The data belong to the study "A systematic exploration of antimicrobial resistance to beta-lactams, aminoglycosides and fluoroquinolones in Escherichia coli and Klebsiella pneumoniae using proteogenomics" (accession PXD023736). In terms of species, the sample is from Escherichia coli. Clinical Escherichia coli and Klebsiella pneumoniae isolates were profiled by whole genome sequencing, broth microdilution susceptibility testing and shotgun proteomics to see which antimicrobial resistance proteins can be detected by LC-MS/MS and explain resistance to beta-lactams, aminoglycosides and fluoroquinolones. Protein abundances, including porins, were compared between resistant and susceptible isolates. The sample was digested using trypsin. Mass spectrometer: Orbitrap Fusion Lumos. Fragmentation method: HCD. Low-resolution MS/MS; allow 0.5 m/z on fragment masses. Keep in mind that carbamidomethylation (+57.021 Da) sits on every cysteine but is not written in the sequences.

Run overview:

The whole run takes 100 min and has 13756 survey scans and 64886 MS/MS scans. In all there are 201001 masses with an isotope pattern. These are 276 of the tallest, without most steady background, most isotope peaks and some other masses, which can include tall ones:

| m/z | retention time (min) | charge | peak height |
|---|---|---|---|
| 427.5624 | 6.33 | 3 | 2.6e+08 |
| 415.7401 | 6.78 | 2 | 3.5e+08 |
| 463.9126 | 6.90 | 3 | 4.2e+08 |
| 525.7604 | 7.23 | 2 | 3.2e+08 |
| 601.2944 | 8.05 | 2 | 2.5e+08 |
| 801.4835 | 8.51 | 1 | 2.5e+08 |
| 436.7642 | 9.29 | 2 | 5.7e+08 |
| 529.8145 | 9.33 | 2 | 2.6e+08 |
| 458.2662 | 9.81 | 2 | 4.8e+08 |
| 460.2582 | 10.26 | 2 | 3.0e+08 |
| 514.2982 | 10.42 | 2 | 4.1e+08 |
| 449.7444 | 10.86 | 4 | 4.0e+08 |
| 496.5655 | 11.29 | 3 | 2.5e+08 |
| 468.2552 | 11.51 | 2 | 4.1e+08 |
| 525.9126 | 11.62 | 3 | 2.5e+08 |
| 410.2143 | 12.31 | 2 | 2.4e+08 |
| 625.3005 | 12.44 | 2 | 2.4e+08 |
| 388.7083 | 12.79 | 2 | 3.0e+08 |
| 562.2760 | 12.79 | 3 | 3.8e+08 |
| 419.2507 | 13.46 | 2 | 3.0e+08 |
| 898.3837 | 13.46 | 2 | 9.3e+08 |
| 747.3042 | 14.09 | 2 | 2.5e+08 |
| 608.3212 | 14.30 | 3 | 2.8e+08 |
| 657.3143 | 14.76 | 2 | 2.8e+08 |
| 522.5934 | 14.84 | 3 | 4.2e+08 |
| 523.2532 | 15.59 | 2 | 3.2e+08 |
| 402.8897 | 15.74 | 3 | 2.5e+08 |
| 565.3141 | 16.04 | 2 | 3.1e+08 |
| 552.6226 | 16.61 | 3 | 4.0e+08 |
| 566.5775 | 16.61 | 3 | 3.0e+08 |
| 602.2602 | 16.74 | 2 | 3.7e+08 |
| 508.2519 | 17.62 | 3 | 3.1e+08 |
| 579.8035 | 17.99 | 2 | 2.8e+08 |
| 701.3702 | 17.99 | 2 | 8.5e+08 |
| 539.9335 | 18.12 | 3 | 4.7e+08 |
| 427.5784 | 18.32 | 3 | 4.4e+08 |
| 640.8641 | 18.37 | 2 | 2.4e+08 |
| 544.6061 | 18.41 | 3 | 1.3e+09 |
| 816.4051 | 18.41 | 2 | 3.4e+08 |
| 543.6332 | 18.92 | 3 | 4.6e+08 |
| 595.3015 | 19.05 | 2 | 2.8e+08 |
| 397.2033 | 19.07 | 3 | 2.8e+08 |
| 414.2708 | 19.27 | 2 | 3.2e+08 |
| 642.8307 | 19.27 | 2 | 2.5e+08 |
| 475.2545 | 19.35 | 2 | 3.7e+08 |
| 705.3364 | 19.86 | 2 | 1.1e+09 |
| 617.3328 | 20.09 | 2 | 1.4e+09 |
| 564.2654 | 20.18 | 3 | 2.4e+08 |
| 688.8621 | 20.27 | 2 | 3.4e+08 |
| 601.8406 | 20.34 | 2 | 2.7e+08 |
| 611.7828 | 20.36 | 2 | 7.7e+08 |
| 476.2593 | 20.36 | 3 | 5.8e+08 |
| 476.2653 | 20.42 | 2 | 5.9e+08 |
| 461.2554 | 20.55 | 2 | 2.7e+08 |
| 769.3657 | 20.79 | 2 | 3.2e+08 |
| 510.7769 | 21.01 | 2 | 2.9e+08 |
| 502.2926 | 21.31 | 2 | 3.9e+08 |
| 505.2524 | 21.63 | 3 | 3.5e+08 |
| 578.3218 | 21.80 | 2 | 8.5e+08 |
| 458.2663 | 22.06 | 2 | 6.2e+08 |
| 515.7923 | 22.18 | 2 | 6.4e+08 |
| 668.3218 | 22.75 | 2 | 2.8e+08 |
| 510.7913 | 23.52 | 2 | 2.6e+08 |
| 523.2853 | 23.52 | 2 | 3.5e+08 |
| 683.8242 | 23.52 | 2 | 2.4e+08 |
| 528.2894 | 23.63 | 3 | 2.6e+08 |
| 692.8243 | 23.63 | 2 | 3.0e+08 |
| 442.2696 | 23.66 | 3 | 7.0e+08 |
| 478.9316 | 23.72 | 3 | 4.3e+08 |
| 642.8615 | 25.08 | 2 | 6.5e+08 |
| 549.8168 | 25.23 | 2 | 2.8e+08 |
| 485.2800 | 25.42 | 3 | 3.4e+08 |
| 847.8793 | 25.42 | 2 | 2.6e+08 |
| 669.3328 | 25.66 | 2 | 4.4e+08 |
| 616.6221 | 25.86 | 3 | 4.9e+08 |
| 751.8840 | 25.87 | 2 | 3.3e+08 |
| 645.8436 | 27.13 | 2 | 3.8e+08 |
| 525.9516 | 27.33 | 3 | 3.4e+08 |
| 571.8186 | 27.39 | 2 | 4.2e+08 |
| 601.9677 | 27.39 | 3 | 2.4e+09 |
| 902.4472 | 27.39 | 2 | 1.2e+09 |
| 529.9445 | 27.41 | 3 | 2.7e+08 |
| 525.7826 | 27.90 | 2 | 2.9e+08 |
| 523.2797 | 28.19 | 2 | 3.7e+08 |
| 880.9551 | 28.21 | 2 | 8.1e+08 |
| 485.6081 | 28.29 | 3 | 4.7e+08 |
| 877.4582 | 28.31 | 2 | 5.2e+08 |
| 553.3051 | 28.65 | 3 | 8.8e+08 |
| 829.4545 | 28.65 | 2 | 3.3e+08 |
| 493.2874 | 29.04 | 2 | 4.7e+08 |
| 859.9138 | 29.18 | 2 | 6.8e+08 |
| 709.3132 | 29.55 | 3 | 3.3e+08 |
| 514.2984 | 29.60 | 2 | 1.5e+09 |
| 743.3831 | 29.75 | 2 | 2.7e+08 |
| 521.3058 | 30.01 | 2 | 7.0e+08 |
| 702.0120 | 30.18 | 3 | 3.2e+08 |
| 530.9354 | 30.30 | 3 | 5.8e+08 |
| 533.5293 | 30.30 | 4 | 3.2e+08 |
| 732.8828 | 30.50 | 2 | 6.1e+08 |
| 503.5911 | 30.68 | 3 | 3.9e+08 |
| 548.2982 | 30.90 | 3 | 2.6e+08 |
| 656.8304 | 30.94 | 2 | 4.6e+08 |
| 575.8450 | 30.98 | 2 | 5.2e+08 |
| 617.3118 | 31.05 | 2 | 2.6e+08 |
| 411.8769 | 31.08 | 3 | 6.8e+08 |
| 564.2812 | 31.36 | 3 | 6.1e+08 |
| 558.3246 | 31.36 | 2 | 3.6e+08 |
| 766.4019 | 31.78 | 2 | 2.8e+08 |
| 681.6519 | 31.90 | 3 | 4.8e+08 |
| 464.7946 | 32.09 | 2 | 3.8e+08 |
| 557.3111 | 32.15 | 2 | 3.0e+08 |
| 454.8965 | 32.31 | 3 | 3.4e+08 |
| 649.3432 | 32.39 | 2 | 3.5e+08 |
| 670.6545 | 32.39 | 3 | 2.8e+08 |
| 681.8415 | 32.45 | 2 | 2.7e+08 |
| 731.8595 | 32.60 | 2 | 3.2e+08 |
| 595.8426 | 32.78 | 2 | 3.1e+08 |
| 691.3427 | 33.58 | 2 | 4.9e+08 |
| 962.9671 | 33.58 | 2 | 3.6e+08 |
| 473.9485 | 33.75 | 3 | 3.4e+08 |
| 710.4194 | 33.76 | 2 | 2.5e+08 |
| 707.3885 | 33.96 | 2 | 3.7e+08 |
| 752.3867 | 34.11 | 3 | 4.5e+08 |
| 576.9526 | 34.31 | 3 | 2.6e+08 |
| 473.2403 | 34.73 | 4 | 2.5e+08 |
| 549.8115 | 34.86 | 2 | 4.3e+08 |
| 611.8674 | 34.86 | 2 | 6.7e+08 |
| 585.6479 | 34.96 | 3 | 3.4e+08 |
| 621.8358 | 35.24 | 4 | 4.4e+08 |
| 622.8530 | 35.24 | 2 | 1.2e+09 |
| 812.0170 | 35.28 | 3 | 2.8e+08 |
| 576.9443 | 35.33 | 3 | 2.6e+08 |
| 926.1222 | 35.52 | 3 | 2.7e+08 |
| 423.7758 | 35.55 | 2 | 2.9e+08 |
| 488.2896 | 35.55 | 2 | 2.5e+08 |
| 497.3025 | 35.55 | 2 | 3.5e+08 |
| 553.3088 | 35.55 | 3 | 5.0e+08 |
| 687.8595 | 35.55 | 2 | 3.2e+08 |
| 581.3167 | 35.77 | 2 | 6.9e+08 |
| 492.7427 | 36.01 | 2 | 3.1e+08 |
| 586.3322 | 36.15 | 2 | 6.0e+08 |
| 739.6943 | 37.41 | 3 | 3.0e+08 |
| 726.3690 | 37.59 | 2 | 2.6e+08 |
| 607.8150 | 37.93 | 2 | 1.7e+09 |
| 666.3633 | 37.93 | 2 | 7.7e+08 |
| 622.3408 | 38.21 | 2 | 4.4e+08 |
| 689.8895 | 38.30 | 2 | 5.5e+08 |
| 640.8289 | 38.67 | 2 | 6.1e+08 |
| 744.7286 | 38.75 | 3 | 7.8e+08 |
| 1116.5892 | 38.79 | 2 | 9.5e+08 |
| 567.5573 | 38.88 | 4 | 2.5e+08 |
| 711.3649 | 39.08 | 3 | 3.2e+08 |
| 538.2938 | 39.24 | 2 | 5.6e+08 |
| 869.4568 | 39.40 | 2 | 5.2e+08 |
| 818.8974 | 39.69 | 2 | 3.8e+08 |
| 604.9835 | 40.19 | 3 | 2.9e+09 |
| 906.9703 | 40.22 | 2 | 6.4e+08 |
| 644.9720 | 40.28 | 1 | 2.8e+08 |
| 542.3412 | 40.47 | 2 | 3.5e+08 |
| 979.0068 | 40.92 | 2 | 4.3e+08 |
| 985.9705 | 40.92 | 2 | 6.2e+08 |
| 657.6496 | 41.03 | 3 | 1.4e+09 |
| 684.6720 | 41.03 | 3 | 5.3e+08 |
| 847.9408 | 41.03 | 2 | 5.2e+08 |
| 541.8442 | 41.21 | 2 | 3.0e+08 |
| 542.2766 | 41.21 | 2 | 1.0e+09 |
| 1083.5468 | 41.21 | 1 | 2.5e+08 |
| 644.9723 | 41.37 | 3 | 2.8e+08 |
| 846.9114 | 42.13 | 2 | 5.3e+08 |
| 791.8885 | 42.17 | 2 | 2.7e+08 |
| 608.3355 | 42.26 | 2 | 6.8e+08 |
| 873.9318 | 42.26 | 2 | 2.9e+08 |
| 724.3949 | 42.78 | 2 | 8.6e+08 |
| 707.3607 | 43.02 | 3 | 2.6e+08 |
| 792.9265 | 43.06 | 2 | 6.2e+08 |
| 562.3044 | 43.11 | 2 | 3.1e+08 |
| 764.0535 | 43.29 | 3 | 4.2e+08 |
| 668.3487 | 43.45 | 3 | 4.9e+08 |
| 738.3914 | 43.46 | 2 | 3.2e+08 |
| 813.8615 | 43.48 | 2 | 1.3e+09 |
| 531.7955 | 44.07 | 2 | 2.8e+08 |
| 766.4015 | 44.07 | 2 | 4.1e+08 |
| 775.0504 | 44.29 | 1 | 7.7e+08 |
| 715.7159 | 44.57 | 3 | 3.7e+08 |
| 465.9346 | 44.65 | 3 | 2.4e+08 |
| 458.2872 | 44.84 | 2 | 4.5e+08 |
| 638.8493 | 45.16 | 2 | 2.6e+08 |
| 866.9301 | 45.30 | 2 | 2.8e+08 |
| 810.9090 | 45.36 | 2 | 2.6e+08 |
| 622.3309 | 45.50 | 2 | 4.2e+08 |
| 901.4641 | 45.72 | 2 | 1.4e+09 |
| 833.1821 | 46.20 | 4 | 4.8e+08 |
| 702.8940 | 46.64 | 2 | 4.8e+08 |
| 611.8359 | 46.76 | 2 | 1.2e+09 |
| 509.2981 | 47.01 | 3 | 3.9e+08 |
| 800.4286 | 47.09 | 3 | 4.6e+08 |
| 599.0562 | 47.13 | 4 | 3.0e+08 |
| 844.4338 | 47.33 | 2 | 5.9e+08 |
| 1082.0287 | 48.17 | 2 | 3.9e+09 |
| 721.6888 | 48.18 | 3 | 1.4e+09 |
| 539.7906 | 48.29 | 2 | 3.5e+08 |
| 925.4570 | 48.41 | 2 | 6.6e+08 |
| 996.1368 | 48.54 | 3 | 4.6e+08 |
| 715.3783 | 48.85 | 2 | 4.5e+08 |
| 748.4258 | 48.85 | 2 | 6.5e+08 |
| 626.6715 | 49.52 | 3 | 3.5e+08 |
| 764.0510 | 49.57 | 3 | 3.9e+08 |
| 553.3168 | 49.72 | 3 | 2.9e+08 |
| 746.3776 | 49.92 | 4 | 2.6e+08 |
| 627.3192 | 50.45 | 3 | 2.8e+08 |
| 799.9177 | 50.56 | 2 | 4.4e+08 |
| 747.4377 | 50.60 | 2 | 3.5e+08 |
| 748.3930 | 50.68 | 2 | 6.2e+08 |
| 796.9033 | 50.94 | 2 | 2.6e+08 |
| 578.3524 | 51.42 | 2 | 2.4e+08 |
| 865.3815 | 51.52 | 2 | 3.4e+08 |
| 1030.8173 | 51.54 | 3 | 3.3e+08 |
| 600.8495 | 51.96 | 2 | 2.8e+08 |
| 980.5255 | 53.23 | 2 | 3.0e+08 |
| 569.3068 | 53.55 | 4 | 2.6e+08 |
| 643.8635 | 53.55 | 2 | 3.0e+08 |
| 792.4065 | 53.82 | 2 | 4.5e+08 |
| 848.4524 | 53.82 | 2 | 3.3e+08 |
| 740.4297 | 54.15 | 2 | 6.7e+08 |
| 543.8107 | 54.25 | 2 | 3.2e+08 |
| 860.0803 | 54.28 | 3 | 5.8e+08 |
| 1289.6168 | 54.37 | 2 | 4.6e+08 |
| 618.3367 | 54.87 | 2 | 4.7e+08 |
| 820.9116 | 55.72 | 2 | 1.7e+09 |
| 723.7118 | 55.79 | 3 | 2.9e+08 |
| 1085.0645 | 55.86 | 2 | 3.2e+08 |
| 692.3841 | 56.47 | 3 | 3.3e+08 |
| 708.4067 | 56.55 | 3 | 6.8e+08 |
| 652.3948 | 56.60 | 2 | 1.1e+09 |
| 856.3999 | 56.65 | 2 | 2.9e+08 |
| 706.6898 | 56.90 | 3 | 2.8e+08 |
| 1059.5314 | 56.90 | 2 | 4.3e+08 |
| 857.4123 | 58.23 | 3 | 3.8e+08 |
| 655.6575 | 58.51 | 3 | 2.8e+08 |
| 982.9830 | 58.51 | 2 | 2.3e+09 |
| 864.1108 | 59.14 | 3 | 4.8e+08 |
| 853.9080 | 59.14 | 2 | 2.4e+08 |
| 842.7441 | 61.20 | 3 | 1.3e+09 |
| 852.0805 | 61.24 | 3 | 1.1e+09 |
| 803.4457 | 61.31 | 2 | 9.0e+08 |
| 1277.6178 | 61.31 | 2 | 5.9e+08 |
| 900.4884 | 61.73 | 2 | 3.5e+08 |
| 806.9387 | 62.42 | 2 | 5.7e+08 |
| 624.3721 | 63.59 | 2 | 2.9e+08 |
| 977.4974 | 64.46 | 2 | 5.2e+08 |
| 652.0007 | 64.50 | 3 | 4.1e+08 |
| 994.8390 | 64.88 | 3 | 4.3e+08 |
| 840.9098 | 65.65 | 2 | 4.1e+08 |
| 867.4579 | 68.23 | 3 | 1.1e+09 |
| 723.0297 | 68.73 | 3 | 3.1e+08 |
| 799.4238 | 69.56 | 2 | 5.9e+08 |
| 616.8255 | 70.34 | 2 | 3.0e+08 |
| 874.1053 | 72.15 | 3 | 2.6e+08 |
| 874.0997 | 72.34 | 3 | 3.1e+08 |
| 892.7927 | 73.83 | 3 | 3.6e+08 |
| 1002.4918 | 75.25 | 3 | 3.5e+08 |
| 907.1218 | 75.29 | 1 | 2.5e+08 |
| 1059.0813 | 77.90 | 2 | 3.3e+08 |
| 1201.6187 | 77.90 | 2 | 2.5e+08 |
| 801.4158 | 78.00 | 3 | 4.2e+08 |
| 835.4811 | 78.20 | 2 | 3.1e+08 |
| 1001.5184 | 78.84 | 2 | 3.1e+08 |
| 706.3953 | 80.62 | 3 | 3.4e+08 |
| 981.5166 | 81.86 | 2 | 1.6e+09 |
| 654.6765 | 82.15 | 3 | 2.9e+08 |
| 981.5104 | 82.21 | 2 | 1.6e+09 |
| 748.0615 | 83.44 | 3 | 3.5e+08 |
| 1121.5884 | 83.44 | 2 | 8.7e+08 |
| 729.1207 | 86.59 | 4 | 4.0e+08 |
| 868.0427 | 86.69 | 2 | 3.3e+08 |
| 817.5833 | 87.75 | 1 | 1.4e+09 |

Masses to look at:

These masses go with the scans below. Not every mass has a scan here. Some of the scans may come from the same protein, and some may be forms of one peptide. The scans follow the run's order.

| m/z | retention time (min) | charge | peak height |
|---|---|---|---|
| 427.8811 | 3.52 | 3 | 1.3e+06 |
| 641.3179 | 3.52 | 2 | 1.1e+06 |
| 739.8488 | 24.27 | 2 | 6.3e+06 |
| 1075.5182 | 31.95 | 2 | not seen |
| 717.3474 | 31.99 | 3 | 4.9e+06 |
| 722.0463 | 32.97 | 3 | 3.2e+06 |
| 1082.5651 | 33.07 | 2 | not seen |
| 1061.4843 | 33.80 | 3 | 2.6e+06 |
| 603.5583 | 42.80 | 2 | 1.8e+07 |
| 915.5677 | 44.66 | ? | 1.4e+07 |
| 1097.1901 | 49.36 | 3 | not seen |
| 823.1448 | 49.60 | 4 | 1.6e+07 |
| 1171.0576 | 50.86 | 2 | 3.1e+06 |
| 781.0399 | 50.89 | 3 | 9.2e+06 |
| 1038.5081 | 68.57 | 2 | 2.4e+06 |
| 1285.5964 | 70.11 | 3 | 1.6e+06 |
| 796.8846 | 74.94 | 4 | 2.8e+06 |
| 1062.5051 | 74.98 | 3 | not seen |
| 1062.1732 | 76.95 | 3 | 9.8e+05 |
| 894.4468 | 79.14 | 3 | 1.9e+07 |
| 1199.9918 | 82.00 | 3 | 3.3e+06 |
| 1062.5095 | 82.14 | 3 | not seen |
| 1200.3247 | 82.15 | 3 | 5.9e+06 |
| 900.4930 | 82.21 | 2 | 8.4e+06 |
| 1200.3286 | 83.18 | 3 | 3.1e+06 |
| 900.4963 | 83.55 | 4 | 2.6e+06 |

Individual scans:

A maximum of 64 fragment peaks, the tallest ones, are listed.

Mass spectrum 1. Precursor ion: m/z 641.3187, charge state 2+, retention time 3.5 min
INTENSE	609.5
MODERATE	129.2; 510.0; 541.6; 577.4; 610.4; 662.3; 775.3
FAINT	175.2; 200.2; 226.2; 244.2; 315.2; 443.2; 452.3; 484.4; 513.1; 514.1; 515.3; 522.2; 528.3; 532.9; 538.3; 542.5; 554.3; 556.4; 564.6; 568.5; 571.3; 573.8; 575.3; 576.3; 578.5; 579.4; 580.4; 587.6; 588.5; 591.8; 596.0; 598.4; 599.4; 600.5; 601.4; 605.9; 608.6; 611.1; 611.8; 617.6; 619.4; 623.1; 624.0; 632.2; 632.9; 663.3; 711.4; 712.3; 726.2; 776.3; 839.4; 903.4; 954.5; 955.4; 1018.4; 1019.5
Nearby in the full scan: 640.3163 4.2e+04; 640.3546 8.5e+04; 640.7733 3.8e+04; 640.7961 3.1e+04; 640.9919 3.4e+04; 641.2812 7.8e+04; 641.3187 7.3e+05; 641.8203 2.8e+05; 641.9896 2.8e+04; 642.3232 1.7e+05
Fragment annotation: 175.2 y1, 200.2 b2, 632.2 prec-H2O++, 839.4 y7, 528.3 a5, 556.4 b5, 538.3 b5-H2O, 315.2 b3, 726.2 y6, 605.9 y10++, 443.2 b4, 579.4 y5, 484.4 y8++, 532.9 y9-H2O++
Plausible peptides: {"AKDKIM(+15.99)M(+15.99)GAER": "99%"}

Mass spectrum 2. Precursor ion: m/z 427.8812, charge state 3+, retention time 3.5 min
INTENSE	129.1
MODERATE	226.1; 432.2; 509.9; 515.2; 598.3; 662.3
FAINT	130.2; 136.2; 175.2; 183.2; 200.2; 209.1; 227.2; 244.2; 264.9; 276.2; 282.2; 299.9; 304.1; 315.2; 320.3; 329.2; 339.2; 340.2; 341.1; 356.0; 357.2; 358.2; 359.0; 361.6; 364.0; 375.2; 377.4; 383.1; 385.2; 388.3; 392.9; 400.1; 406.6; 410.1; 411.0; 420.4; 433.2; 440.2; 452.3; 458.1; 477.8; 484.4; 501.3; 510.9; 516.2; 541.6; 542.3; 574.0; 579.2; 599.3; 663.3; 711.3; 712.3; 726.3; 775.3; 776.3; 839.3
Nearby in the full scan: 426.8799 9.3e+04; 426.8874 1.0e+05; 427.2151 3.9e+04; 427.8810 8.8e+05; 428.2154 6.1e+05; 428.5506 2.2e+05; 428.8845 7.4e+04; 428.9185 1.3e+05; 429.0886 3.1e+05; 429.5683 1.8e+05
The same neutral mass as scan 1, at another charge and at about the same time. Shared peaks include scan 1's b2, b3, y1, y5, y6, y7 and y8++.
Fragment annotation: 432.2 y4, 175.2 y1, 541.6 y9++, 579.2 y5, 375.2 y3, 726.3 y6, 304.1 y2, 484.4 y8++, 315.2 b3, 433.2 y4 M+1, 420.4 y7++, 839.3 y7, 200.2 b2
Plausible peptides: {"AKDKIM(+15.99)M(+15.99)GAER": "90%"}

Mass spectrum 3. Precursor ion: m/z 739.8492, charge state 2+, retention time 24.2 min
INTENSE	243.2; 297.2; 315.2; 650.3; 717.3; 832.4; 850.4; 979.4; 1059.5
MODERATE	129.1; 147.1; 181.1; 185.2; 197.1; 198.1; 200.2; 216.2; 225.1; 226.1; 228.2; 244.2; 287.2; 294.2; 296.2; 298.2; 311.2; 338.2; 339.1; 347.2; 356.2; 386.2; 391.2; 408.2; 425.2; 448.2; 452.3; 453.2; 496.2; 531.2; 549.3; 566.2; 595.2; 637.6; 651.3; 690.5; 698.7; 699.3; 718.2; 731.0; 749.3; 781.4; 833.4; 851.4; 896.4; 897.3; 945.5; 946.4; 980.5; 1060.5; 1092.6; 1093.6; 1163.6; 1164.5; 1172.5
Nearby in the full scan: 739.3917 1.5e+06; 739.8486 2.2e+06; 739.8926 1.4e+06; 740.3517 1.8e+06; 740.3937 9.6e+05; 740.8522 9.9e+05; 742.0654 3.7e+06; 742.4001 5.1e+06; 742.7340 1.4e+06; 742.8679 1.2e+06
Fragment annotation: 243.2 b2, 896.4 y8, 226.1 b2-NH3, 595.2 y5, 781.4 y7, 225.1 b2-H2O, 339.1 b3-NH3, 731.0 prec-H2O++, 452.3 b4-H2O, 356.2 b3, 391.2 y7++, 897.3 y8 M+1, 566.2 b5-NH3, 338.2 b3-H2O, 496.2 y9-H2O++
Plausible peptides: {"QNLNIDSVSEM(+15.99)RG": "99%"}

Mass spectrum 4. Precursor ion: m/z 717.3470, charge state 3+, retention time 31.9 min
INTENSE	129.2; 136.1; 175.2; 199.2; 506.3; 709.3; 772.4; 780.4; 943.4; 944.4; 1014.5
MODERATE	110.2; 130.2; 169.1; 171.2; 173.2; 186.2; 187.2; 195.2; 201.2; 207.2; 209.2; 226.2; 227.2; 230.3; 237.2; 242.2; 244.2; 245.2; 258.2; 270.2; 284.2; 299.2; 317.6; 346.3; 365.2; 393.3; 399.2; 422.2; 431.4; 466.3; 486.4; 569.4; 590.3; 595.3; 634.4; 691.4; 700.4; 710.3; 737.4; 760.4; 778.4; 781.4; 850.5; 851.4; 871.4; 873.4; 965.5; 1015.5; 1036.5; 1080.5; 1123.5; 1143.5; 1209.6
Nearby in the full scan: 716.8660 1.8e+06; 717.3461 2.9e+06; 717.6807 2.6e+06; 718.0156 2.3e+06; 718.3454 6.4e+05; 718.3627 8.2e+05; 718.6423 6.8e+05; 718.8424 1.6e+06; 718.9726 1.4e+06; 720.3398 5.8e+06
Fragment annotation: 136.1 imm Y, 709.3 y5, 780.4 y6, 943.4 y7, 175.2 y1, 506.3 b5, 1014.5 y8, 944.4 y7 M+1, 466.3 y3, 393.3 b4, 237.2 b2, 781.4 y6 M+1, 634.4 b6, 1015.5 y8 M+1, 710.3 y5 M+1, 209.2 a2, 365.2 y2, 691.4 b7, 110.2 imm H, 595.3 y4, 1143.5 y9, 317.6 b6++, 778.4 b8 or b15++, 346.3 b7++, 760.4 b8-H2O
Plausible peptides: {"HVGVLQGSTQEAYANETW(+3.99)R": "90%"}

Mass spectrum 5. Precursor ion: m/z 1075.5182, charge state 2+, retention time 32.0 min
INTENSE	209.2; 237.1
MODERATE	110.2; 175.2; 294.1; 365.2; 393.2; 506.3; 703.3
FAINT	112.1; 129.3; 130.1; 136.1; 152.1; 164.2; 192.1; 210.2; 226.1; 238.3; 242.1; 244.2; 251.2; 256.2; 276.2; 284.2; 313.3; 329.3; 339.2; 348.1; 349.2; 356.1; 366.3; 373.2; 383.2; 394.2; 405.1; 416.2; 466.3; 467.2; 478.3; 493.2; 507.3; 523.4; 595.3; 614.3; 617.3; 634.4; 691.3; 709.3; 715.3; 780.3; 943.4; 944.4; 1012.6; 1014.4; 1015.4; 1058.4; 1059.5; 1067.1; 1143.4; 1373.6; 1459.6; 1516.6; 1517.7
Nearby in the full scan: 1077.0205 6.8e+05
The same neutral mass as scan 4, in a different charge state and at about the same time. Recurring here: that scan's y2, y3, y4, y5, y6, y7, y8 and y9.
Fragment annotation: 209.2 a2, 237.1 b2, 393.2 b4, 365.2 y2, 294.1 b3, 506.3 b5, 175.2 y1, 276.2 b3-H2O, 348.1 y2-NH3, 1014.4 y8, 466.3 y3, 136.1 imm Y, 1516.6 y13, 394.2 b4 M+1, 943.4 y7, 1143.4 y9, 780.3 y6, 595.3 y4, 366.3 y2 M+1, 691.3 b7, 478.3 a5, 617.3 b6-NH3, 709.3 y5, 634.4 b6, 944.4 y7 M+1, 1459.6 y12
Plausible peptides: {"HVGVLQGSTQEAYANETW(+3.99)R": "90%"}

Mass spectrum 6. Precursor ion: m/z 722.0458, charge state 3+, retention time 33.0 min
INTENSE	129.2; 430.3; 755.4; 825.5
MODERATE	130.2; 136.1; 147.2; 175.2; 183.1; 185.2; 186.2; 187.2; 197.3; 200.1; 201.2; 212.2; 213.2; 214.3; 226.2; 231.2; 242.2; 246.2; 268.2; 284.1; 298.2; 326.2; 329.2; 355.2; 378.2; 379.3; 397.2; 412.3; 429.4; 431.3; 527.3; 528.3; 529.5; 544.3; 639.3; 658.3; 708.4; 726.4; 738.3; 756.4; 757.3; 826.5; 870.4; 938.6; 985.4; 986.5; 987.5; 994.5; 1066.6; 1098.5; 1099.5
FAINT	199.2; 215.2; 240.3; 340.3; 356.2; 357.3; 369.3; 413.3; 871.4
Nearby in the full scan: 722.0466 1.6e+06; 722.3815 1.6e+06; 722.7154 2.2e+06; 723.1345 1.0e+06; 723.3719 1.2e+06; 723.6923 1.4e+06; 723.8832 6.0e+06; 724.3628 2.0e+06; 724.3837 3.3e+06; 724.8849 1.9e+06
Fragment annotation: 755.4 y7, 430.3 y4, 825.5 b8, 129.2 y1-H2O, 756.4 y7 M+1, 985.4 y9, 938.6 b9, 378.2 y7++, 870.4 y8, 429.4 b4, 826.5 b8 M+1, 658.3 y6, 986.5 y9 M+1, 431.3 y4 M+1, 412.3 b4-NH3 or y4-H2O, 1098.5 y10, 147.2 y1, 284.1 b3-NH3, 639.3 b6, 1066.6 b10, 738.3 y7-NH3, 544.3 y5, 1099.5 y10 M+1, 726.4 b7, 708.4 b7-H2O, 527.3 y5-NH3, 871.4 y8 M+1
Plausible peptides: {"TKAQPISVIQIDDPNNPGEK": "99%"}

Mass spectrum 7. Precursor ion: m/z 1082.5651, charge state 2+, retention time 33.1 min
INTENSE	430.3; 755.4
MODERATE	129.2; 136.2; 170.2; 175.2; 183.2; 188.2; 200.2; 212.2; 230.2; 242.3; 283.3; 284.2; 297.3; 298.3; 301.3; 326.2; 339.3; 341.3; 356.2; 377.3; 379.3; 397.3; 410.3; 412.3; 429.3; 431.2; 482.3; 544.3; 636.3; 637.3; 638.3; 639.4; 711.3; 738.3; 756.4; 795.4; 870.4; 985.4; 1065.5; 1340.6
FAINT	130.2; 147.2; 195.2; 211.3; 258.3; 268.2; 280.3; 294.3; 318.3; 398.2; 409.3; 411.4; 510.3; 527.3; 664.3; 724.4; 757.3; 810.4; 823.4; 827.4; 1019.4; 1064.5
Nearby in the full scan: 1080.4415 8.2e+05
Same neutral mass as scan 6, in a different charge state and at about the same time. Recurring here: that scan's b4, b6, y1, y4, y5, y7, y8 and y9.
Fragment annotation: 430.3 y4, 755.4 y7, 129.2 y1-H2O, 756.4 y7 M+1, 412.3 b4-NH3 or y4-H2O, 230.2 b2, 284.2 b3-NH3, 431.2 y4 M+1, 283.3 b3-H2O, 429.3 b4, 212.2 b2-H2O, 544.3 y5, 301.3 b3, 738.3 y7-NH3, 639.4 b6, 870.4 y8, 985.4 y9, 527.3 y5-NH3, 147.2 y1
Plausible peptides: {"TKAQPISVIQIDDPNNPGEK": "99%"}

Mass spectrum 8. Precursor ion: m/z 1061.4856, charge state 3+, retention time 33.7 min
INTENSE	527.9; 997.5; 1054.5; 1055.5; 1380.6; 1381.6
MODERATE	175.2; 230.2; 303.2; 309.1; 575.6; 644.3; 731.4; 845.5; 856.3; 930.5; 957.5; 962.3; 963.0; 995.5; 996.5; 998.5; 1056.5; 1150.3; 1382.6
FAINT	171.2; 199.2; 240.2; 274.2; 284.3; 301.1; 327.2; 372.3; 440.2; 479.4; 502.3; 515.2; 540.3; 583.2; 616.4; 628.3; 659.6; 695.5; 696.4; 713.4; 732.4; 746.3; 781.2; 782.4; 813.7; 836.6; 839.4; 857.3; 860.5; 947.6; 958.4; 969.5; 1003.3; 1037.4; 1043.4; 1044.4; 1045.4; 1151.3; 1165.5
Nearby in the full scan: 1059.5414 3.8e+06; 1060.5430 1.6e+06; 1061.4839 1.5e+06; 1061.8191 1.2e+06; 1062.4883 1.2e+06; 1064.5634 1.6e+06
Fragment annotation: 1054.5 y10, 1380.6 y13, 1055.5 y10 M+1, 1381.6 y13 M+1, 527.9 y10++, 644.3 b6, 957.5 y9, 731.4 y7, 845.5 b16++, 175.2 y1, 1150.3 b10, 856.3 b8, 695.5 b13++, 274.2 y2, 479.4 y9++, 958.4 y9 M+1, 857.3 b8 M+1, 860.5 y8, 515.2 b5, 502.3 b9++, 732.4 y7 M+1, 713.4 y7-H2O or a7, 1003.3 b9, 1151.3 b10 M+1, 836.6 b16-H2O++, 1165.5 y11-NH3, 1037.4 y10-NH3
Plausible peptides: {"AGDRDEPDM(+15.99)M(+15.99)PAATQALPTQPPEGAAEEVR": "99%"}

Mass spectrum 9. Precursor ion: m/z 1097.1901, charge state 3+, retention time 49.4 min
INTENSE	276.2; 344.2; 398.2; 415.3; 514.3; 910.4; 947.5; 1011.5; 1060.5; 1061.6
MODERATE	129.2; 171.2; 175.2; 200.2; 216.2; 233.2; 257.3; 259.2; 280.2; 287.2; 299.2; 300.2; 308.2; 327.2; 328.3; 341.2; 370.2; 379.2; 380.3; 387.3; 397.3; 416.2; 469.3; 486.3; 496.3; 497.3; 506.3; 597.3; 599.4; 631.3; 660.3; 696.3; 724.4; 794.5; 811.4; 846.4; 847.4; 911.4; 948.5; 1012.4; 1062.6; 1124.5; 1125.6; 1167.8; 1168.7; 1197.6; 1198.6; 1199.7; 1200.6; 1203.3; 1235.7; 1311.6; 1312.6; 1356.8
Fragment annotation: 415.3 b5, 398.2 b5-NH3, 514.3 b6, 1011.5 y9, 276.2 y2, 344.2 b4, 910.4 y8, 216.2 b3, 327.2 y5++ or b4-NH3, 175.2 y1, 1012.4 y9 M+1, 397.3 b5-H2O, 1124.5 y10, 1199.7 y21++, 631.3 y11++, 506.3 y4, 486.3 a6, 416.2 b5 M+1, 259.2 y2-NH3, 1125.6 y10 M+1, 387.3 y3-H2O or a5, 497.3 b6-NH3, 496.3 b6-H2O, 911.4 y8 M+1, 724.4 y6
Plausible peptides: {"SGAQAVCFAPDKQQVDVINHLTGEAM(+15.99)TETR": "99%"}

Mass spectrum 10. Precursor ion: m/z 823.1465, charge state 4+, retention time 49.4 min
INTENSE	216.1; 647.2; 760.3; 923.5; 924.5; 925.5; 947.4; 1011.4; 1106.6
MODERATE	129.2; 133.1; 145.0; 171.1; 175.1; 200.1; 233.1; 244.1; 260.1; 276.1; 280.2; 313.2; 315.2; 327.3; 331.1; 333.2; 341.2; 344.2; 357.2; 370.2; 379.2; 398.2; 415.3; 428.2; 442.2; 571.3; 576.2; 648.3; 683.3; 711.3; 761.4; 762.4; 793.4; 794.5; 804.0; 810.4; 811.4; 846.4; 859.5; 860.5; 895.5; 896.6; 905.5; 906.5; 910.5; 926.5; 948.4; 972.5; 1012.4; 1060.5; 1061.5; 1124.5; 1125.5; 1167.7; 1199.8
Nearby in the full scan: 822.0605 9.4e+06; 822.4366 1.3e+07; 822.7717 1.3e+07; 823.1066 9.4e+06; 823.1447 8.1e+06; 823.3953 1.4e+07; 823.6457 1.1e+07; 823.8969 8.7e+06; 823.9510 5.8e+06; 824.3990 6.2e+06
Same neutral mass as scan 9, at another charge and at about the same time. Recurring here: scan 9's b4, b5, y1, y2, y8, y9, y10 and y21++.
Fragment annotation: 1011.4 y9, 216.1 b3, 145.0 b2, 276.1 y2, 910.5 y8, 415.3 b5, 175.1 y1, 1012.4 y9 M+1, 1124.5 y10, 1199.8 y21++, 327.3 y5++, 398.2 b5-NH3, 1125.5 y10 M+1, 344.2 b4
Plausible peptides: {"SGAQAVCFAPDKQQVDVINHLTGEAM(+15.99)TETR": "90%"}

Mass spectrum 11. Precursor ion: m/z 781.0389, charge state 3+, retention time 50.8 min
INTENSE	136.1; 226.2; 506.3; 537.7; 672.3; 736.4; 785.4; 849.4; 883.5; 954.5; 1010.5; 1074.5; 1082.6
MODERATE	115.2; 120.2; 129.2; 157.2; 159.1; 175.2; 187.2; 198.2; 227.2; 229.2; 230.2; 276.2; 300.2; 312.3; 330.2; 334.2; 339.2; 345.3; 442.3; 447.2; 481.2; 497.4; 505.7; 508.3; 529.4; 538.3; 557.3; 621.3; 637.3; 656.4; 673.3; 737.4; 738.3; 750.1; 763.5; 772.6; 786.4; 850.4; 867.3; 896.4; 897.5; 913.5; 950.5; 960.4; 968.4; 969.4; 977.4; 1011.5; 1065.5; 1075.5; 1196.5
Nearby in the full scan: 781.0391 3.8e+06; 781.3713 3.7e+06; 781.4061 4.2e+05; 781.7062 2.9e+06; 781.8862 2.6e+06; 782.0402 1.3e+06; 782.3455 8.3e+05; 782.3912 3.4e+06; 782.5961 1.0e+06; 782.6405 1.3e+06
Fragment annotation: 849.4 y7, 736.4 y6, 136.1 imm Y, 506.3 y4, 1074.5 y9, 175.2 y1, 187.2 b2, 621.3 y5, 300.2 b3, 850.4 y7 M+1, 557.3 b5-H2O, 447.2 b4, 737.4 y6 M+1, 968.4 b8, 977.4 y8, 159.1 a2, 950.5 b8-H2O, 1075.5 y9 M+1, 1196.5 b10, 960.4 y8-NH3, 229.2 y2-NH3, 867.3 b7, 157.2 y1-H2O, 969.4 b8 M+1
Plausible peptides: {"DALM(+15.99)KYETIDAPQIDDLM(+15.99)AR": "99%"}

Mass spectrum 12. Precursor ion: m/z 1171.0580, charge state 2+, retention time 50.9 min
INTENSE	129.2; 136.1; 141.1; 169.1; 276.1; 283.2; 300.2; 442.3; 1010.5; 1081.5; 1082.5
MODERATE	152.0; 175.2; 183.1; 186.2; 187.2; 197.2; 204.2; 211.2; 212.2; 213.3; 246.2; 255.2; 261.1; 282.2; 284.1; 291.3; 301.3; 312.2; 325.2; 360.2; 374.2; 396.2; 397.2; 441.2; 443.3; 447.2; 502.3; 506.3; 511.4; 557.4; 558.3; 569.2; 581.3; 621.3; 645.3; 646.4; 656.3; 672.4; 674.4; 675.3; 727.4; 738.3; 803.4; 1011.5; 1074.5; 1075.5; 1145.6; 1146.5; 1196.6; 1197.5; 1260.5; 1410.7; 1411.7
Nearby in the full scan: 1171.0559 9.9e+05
Same neutral mass as scan 11, in a different charge state and at about the same time. Recurring here: that scan's b2, b3, b4, b10, y1, y4, y5 and y9.
Fragment annotation: 1081.5 b9, 300.2 b3, 169.1 b2-H2O, 136.1 imm Y, 1082.5 b9 M+1, 557.4 b5-H2O, 1196.6 b10, 187.2 b2, 175.2 y1, 282.2 b3-H2O, 1197.5 b10 M+1, 447.2 b4, 506.3 y4, 1074.5 y9, 1145.6 y10, 621.3 y5, 803.4 b14++, 1260.5 y11, 738.3 b6, 1146.5 y10 M+1, 246.2 y2, 1075.5 y9 M+1
Plausible peptides: {"DALM(+15.99)KYETIDAPQIDDLM(+15.99)AR": "99%"}

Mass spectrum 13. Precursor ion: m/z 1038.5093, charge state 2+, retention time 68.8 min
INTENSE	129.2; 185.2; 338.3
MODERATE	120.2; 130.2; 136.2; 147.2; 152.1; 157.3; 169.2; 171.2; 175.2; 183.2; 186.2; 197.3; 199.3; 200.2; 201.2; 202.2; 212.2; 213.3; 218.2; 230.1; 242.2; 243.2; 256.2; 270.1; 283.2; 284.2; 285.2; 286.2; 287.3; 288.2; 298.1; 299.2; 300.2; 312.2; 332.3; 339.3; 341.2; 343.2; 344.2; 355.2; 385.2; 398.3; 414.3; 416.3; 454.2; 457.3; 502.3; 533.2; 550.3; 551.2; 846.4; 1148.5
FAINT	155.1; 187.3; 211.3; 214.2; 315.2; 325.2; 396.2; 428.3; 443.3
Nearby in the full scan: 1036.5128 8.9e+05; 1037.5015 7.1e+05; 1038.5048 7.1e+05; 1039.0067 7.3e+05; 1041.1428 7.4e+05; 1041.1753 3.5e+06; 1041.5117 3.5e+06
Fragment annotation: 129.2 y1-H2O, 120.2 imm F, 332.3 y3, 147.2 y1, 414.3 b4, 846.4 y9, 201.2 y2-NH3, 218.2 y2, 502.3 y5, 396.2 b4-H2O, 315.2 y3-NH3, 428.3 y4-NH3
Plausible peptides: {"KVADFFM(+15.99)DFLGASEGLNAK": "90%"}

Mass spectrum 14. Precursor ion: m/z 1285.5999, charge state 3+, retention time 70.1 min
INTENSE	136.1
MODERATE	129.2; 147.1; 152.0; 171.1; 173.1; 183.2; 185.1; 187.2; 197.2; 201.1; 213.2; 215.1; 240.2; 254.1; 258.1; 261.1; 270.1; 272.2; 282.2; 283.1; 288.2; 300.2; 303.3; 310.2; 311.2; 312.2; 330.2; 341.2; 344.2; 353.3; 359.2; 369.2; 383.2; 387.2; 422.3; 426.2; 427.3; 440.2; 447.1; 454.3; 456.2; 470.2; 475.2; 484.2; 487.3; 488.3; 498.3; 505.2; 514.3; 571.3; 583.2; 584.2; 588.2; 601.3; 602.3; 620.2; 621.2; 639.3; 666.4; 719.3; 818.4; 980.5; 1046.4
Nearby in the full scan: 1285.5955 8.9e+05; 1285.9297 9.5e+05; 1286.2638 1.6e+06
Fragment annotation: 187.2 a2, 261.1 y2, 215.1 b2, 719.3 y6, 197.2 b2-H2O, 818.4 y7, 583.2 b6-H2O, 602.3 y5-H2O, 620.2 y5, 505.2 y4, 310.2 b3-H2O, 601.3 b6, 300.2 a3, 1046.4 y9, 147.1 y1
Plausible peptides: {"LTIGTDIDTAEVLEEM(+15.99)GAEHVPCPVDDIVVDEDNK": "90%"}

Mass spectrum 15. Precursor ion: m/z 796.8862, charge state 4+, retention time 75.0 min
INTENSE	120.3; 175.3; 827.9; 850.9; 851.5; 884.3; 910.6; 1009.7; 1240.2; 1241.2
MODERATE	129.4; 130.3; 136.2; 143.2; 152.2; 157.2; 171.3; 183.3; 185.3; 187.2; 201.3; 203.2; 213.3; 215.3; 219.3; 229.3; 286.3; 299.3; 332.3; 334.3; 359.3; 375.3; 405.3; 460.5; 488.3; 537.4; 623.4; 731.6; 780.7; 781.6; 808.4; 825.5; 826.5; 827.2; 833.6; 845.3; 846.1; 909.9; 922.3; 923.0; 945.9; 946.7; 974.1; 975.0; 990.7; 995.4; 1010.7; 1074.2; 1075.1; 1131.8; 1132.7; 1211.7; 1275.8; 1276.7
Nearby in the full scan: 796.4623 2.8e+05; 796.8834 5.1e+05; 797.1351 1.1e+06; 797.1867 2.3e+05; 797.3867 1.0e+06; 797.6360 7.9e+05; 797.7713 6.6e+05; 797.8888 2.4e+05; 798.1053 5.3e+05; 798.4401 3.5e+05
Fragment annotation: 850.9 y22+++, 120.3 imm F, 1240.2 y21++, 1009.7 y17++, 175.3 y1, 827.2 y21+++, 488.3 y4, 1275.8 y22++, 1131.8 y19++, 974.1 y16++, 909.9 y15++, 945.9 y25+++, 1074.2 y18++, 136.2 imm Y, 922.3 y24+++, 203.2 b2, 359.3 y3, 808.4 y20+++, 157.2 y1-H2O, 731.6 y12++, 1211.7 y20++
Plausible peptides: {"TTFADVAGCDEAKEEVAELVEYLREPSR": "99%"}

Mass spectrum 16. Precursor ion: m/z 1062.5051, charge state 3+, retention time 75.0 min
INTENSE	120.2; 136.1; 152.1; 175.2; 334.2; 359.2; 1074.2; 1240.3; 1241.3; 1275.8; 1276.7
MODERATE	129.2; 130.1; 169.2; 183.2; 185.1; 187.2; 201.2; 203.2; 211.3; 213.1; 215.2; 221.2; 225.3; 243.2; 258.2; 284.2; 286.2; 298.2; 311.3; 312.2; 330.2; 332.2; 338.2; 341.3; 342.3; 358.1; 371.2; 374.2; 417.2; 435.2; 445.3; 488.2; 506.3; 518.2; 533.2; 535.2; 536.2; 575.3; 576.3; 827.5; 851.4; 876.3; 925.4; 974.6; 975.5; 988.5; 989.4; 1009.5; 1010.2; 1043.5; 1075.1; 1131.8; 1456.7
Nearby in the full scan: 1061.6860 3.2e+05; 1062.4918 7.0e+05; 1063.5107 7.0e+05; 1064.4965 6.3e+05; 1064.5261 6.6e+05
Fragment annotation: 1240.3 y21++, 1275.8 y22++, 120.2 imm F, 1074.2 y18++, 136.1 imm Y, 175.2 y1, 359.2 y3, 332.2 b3-H2O, 185.1 b2-H2O, 488.2 y4, 1131.8 y19++, 536.2 b5, 975.5 b26+++, 203.2 b2, 1009.5 y17++, 518.2 b5-H2O, 827.5 y21+++, 211.3 b4++
Plausible peptides: {"TTFADVAGCDEAKEEVAELVEYLREPSR as its M+1 isotope": "35%", "something unlisted": "65%"}

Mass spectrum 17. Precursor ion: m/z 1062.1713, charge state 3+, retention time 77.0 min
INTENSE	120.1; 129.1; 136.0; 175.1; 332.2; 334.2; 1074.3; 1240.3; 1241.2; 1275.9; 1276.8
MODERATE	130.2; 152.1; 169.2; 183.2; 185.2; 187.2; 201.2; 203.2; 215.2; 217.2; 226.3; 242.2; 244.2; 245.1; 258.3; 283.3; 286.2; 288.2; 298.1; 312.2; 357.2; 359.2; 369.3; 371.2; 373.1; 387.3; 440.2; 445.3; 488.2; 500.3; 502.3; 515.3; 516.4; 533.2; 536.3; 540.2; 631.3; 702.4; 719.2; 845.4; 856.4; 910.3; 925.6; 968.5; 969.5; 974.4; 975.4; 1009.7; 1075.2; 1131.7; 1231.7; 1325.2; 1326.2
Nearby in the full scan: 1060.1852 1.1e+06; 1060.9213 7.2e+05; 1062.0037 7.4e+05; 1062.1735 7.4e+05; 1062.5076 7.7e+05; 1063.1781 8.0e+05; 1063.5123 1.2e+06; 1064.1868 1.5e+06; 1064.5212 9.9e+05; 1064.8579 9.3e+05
The same neutral mass as scan 15, at another charge, but 2 min later. Recurring here: that scan's y4, y15++, y16++, y17++, y18++, y19++, y21++ and y22++.
Fragment annotation: 1275.9 y22++, 1240.3 y21++, 120.1 imm F, 136.0 imm Y, 175.1 y1, 1074.3 y18++, 332.2 b3-H2O, 359.2 y3, 1009.7 y17++, 185.2 b2-H2O, 1131.7 y19++, 203.2 b2, 1325.2 y23++, 975.4 b26+++, 536.3 b5, 845.4 y14++, 488.2 y4, 244.2 y2-H2O, 910.3 y15++, 631.3 y10++, 974.4 y16++
Plausible peptides: {"TTFADVAGCDEAKEEVAELVEYLREPSR": "99%"}

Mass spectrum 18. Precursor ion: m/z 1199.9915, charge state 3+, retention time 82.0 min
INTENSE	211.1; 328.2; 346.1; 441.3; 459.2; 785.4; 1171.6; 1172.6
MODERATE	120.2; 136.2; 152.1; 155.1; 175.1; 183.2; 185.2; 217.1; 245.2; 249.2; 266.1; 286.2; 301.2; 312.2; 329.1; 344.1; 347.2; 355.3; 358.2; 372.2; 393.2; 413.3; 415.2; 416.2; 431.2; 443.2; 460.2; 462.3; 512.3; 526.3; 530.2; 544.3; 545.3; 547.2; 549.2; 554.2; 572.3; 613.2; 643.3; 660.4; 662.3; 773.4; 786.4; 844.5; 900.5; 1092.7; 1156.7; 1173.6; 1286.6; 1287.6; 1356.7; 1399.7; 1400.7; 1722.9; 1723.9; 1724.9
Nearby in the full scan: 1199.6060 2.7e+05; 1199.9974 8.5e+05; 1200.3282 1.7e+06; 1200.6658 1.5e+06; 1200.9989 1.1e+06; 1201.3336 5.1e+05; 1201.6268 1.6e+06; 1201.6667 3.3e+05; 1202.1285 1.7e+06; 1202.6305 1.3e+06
Fragment annotation: 1171.6 y10, 785.4 y6, 459.2 b4, 441.3 b4-H2O, 211.1 b2, 1172.6 y10 M+1, 183.2 a2, 786.4 y6 M+1, 544.3 y4, 1723.9 y15 M+1, 1286.6 y11, 1722.9 y15, 175.1 y1, 1287.6 y11 M+1, 554.2 b5-H2O, 120.2 imm F, 1156.7 b21++, 358.2 b3, 460.2 b4 M+1, 1399.7 y12, 416.2 y3, 1400.7 y12 M+1, 900.5 y7, 643.3 b6, 572.3 b5, 526.3 y4-H2O, 1092.7 y19++, 393.2 y6++
Plausible peptides: {"LPFTLATNQVEISPVHQPLLLDGTLDQLQQLR": "99%"}

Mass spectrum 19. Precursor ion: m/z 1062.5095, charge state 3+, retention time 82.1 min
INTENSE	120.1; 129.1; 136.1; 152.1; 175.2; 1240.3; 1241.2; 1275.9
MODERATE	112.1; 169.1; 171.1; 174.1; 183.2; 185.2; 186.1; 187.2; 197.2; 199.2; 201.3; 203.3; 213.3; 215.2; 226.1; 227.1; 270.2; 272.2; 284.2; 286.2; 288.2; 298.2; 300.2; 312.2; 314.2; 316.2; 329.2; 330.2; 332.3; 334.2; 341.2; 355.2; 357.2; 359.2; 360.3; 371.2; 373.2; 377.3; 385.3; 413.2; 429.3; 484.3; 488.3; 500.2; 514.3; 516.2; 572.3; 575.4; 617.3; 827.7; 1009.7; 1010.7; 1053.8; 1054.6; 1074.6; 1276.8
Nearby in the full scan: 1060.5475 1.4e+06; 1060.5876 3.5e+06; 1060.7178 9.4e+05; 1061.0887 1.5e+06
Fragment annotation: 136.1 imm Y, 120.1 imm F, 1275.9 y22++, 1240.3 y21++, 175.2 y1, 185.2 b2-H2O, 359.2 y3, 203.3 b2, 1009.7 y17++, 341.2 y3-H2O, 488.3 y4, 617.3 b6-H2O
Plausible peptides: {"TTFADVAGCDEAKEEVAELVEYLREPSR as its M+1 isotope": "35%", "something unlisted": "65%"}

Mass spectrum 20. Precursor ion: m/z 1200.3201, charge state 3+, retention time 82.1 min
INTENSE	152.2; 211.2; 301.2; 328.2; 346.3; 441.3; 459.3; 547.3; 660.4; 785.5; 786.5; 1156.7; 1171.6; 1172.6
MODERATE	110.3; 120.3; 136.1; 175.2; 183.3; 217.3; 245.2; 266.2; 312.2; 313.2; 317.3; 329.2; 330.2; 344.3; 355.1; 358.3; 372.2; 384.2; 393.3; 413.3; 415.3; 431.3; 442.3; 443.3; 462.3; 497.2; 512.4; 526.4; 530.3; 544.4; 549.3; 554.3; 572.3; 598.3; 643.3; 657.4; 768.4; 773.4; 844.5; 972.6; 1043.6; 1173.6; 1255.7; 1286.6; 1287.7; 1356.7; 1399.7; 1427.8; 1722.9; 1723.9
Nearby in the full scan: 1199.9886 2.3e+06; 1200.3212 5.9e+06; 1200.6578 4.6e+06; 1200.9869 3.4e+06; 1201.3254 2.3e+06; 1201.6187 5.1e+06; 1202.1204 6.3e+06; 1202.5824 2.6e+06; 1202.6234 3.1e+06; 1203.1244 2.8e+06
Fragment annotation: 1171.6 y10, 785.5 y6, 459.3 b4, 1172.6 y10 M+1, 441.3 b4-H2O, 211.2 b2, 1156.7 b21++, 786.5 y6 M+1, 183.3 a2, 544.4 y4, 1043.6 b19++, 1723.9 y15 M+1, 1286.6 y11, 1722.9 y15, 120.3 imm F, 175.2 y1, 358.3 b3, 1287.7 y11 M+1, 1427.8 y25++, 1399.7 y12, 431.3 a4, 554.3 b5-H2O, 526.4 y4-H2O, 572.3 b5, 643.3 b6, 768.4 y6-NH3, 393.3 y6++, 657.4 y5
Plausible peptides: {"LPFTLATNQVEISPVHQPLLLDGTLDQLQQLR as its M+1 isotope": "40%", "LPFTLATN(+0.98)QVEISPVHQPLLLDGTLDQLQQLR": "25%", "LPFTLATNQVEISPVHQ(+0.98)PLLLDGTLDQLQQLR": "10%", "LPFTLATNQ(+0.98)VEISPVHQPLLLDGTLDQLQQLR": "10%", "something unlisted": "15%"}

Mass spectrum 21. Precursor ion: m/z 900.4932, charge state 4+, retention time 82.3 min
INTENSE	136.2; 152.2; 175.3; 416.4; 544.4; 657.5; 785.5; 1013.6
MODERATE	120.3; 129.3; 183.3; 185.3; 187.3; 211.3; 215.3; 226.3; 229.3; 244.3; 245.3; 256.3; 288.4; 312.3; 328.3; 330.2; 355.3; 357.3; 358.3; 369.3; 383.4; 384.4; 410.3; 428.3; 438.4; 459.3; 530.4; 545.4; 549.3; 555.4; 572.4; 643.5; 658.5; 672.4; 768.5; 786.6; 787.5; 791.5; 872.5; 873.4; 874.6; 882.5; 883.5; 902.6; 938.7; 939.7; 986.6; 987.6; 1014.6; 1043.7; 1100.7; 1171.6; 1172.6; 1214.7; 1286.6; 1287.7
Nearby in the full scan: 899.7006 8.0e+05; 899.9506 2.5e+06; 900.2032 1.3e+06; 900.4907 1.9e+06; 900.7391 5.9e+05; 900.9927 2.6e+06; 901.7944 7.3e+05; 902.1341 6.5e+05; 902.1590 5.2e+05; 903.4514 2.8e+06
Fragment annotation: 544.4 y4, 785.5 y6, 175.3 y1, 657.5 y5, 1013.6 y8, 416.4 y3, 786.6 y6 M+1, 986.6 b9, 643.5 b6, 288.4 y2, 183.3 a2, 545.4 y4 M+1, 211.3 b2, 1100.7 b20++, 120.3 imm F, 459.3 b4, 330.2 a3, 658.5 y5 M+1, 1286.6 y11, 1014.6 y8 M+1, 1171.6 y10, 1214.7 b11, 882.5 y7-H2O, 1172.6 y10 M+1, 572.4 b5, 1287.7 y11 M+1
Plausible peptides: {"LPFTLATNQVEISPVHQ(+0.98)PLLLDGTLDQLQQLR": "35%", "LPFTLATNQVEISPVHQPLLLDGTLDQLQQLR as its M+1 isotope": "25%", "LPFTLATN(+0.98)QVEISPVHQPLLLDGTLDQLQQLR": "20%", "LPFTLATNQ(+0.98)VEISPVHQPLLLDGTLDQLQQLR": "10%", "something unlisted": "10%"}

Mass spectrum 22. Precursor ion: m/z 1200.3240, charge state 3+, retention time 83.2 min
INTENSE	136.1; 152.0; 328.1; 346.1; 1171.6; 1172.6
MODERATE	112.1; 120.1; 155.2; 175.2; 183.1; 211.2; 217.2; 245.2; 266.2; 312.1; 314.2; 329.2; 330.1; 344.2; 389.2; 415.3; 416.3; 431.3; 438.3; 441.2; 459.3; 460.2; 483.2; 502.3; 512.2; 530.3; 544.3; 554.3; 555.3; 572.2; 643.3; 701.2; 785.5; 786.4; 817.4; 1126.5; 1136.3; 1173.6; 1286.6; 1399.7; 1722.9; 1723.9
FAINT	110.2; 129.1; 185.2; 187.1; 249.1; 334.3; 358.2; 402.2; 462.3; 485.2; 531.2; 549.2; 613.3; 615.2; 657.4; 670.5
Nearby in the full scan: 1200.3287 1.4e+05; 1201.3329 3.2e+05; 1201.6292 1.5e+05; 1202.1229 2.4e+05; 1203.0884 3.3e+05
Fragment annotation: 1171.6 y10, 1172.6 y10 M+1, 785.5 y6, 211.2 b2, 459.3 b4, 441.2 b4-H2O, 183.1 a2, 544.3 y4, 786.4 y6 M+1, 1723.9 y15 M+1, 1722.9 y15, 554.3 b5-H2O, 330.1 a3, 175.2 y1, 1399.7 y12, 416.3 y3, 1136.3 y20++, 1286.6 y11, 120.1 imm F, 643.3 b6, 431.3 a4, 572.2 b5, 110.2 imm H, 358.2 b3, 657.4 y5
Plausible peptides: {"LPFTLATNQVEISPVHQPLLLDGTLDQLQQLR as its M+1 isotope": "60%", "LPFTLATN(+0.98)QVEISPVHQPLLLDGTLDQLQQLR": "20%", "LPFTLATNQ(+0.98)VEISPVHQPLLLDGTLDQLQQLR": "5%", "something unlisted": "15%"}

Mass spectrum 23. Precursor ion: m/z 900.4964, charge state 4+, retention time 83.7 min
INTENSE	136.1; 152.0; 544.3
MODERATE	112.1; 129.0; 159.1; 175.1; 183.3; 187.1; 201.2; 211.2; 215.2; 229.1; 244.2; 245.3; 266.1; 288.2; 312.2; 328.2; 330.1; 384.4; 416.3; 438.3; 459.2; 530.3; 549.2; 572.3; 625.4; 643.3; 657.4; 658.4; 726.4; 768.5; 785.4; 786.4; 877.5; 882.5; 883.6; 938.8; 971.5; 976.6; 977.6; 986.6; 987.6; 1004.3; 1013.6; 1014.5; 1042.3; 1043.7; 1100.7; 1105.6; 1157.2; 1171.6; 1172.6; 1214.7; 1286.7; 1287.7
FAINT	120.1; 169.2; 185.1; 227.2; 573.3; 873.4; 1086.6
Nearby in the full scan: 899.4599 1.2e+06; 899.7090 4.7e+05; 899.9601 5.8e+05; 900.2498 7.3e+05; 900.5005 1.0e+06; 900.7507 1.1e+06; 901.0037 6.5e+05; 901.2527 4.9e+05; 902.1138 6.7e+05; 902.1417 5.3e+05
Fragment annotation: 544.3 y4, 785.4 y6, 175.1 y1, 938.8 b17++, 416.3 y3, 288.2 y2, 657.4 y5, 986.6 b9, 211.2 b2, 1013.6 y8, 786.4 y6 M+1, 643.3 b6, 459.2 b4, 1286.7 y11, 1014.5 y8 M+1, 1171.6 y10, 572.3 b5, 1043.7 b19++, 882.5 y7-H2O, 726.4 b7-H2O, 1287.7 y11 M+1, 625.4 b6-H2O, 987.6 b9 M+1, 120.1 imm F
Plausible peptides: {"LPFTLATNQVEISPVHQPLLLDGTLDQLQQLR as its M+1 isotope": "55%", "LPFTLATN(+0.98)QVEISPVHQPLLLDGTLDQLQQLR": "15%", "LPFTLATNQ(+0.98)VEISPVHQPLLLDGTLDQLQQLR": "10%", "LPFTLATNQVEISPVHQ(+0.98)PLLLDGTLDQLQQLR": "10%", "something unlisted": "10%"}

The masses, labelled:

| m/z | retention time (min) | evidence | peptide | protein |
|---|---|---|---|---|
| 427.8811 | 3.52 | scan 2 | AKDKIM(+15.99)M(+15.99)GAER | ftsH |
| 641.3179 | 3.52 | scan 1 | AKDKIM(+15.99)M(+15.99)GAER | ftsH |
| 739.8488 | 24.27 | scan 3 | QNLNIDSVSEM(+15.99)RG | nuoK |
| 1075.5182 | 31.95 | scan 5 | HVGVLQGSTQEAYANETW(+3.99)R | argT |
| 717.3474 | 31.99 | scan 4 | HVGVLQGSTQEAYANETW(+3.99)R | argT |
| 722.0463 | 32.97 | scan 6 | TKAQPISVIQIDDPNNPGEK | yebY |
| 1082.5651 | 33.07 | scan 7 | TKAQPISVIQIDDPNNPGEK | yebY |
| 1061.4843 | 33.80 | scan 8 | AGDRDEPDM(+15.99)M(+15.99)PAATQALPTQPPEGAAEEVR | dedD |
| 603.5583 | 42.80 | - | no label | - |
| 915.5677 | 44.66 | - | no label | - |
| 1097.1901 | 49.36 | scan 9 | SGAQAVCFAPDKQQVDVINHLTGEAM(+15.99)TETR | elbB |
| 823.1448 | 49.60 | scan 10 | SGAQAVCFAPDKQQVDVINHLTGEAM(+15.99)TETR | elbB |
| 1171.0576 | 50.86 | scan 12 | DALM(+15.99)KYETIDAPQIDDLM(+15.99)AR | ftsH |
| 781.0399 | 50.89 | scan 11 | DALM(+15.99)KYETIDAPQIDDLM(+15.99)AR | ftsH |
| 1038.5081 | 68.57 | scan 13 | KVADFFM(+15.99)DFLGASEGLNAK | yejK |
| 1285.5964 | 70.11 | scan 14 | LTIGTDIDTAEVLEEM(+15.99)GAEHVPCPVDDIVVDEDNK | elbB |
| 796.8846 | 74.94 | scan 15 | TTFADVAGCDEAKEEVAELVEYLREPSR | ftsH |
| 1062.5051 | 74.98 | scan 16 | TTFADVAGCDEAKEEVAELVEYLREPSR as its M+1 isotope (only a guess) | ftsH, if the peptide is right |
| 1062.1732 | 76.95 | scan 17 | TTFADVAGCDEAKEEVAELVEYLREPSR | ftsH |
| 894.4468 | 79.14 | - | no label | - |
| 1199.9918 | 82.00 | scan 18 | LPFTLATNQVEISPVHQPLLLDGTLDQLQQLR | ydhF |
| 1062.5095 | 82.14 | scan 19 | TTFADVAGCDEAKEEVAELVEYLREPSR as its M+1 isotope (only a guess) | ftsH, if the peptide is right |
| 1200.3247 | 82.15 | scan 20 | LPFTLATNQVEISPVHQPLLLDGTLDQLQQLR as its M+1 isotope (modification uncertain) | ydhF |
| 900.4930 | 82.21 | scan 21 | LPFTLATNQVEISPVHQ(+0.98)PLLLDGTLDQLQQLR (modification uncertain) | ydhF |
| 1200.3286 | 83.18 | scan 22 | LPFTLATNQVEISPVHQPLLLDGTLDQLQQLR as its M+1 isotope (modification uncertain) | ydhF |
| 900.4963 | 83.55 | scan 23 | LPFTLATNQVEISPVHQPLLLDGTLDQLQQLR as its M+1 isotope (modification uncertain) | ydhF |

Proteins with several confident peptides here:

- Scans 1, 2, 11, 12, 15 and 17: 3 peptides of ATP-dependent zinc metalloprotease FtsH (ftsH, Q8X9L0). These scans cover residues 149-176, 388-398 and 576-595 of its 644 residues. Scans 16 and 19 may belong here too.
- Scans 9, 10 and 14: 2 peptides of Glyoxalase ElbB (elbB, P0ABU5). These scans cover residues 32-61 and 151-185 of its 217 residues.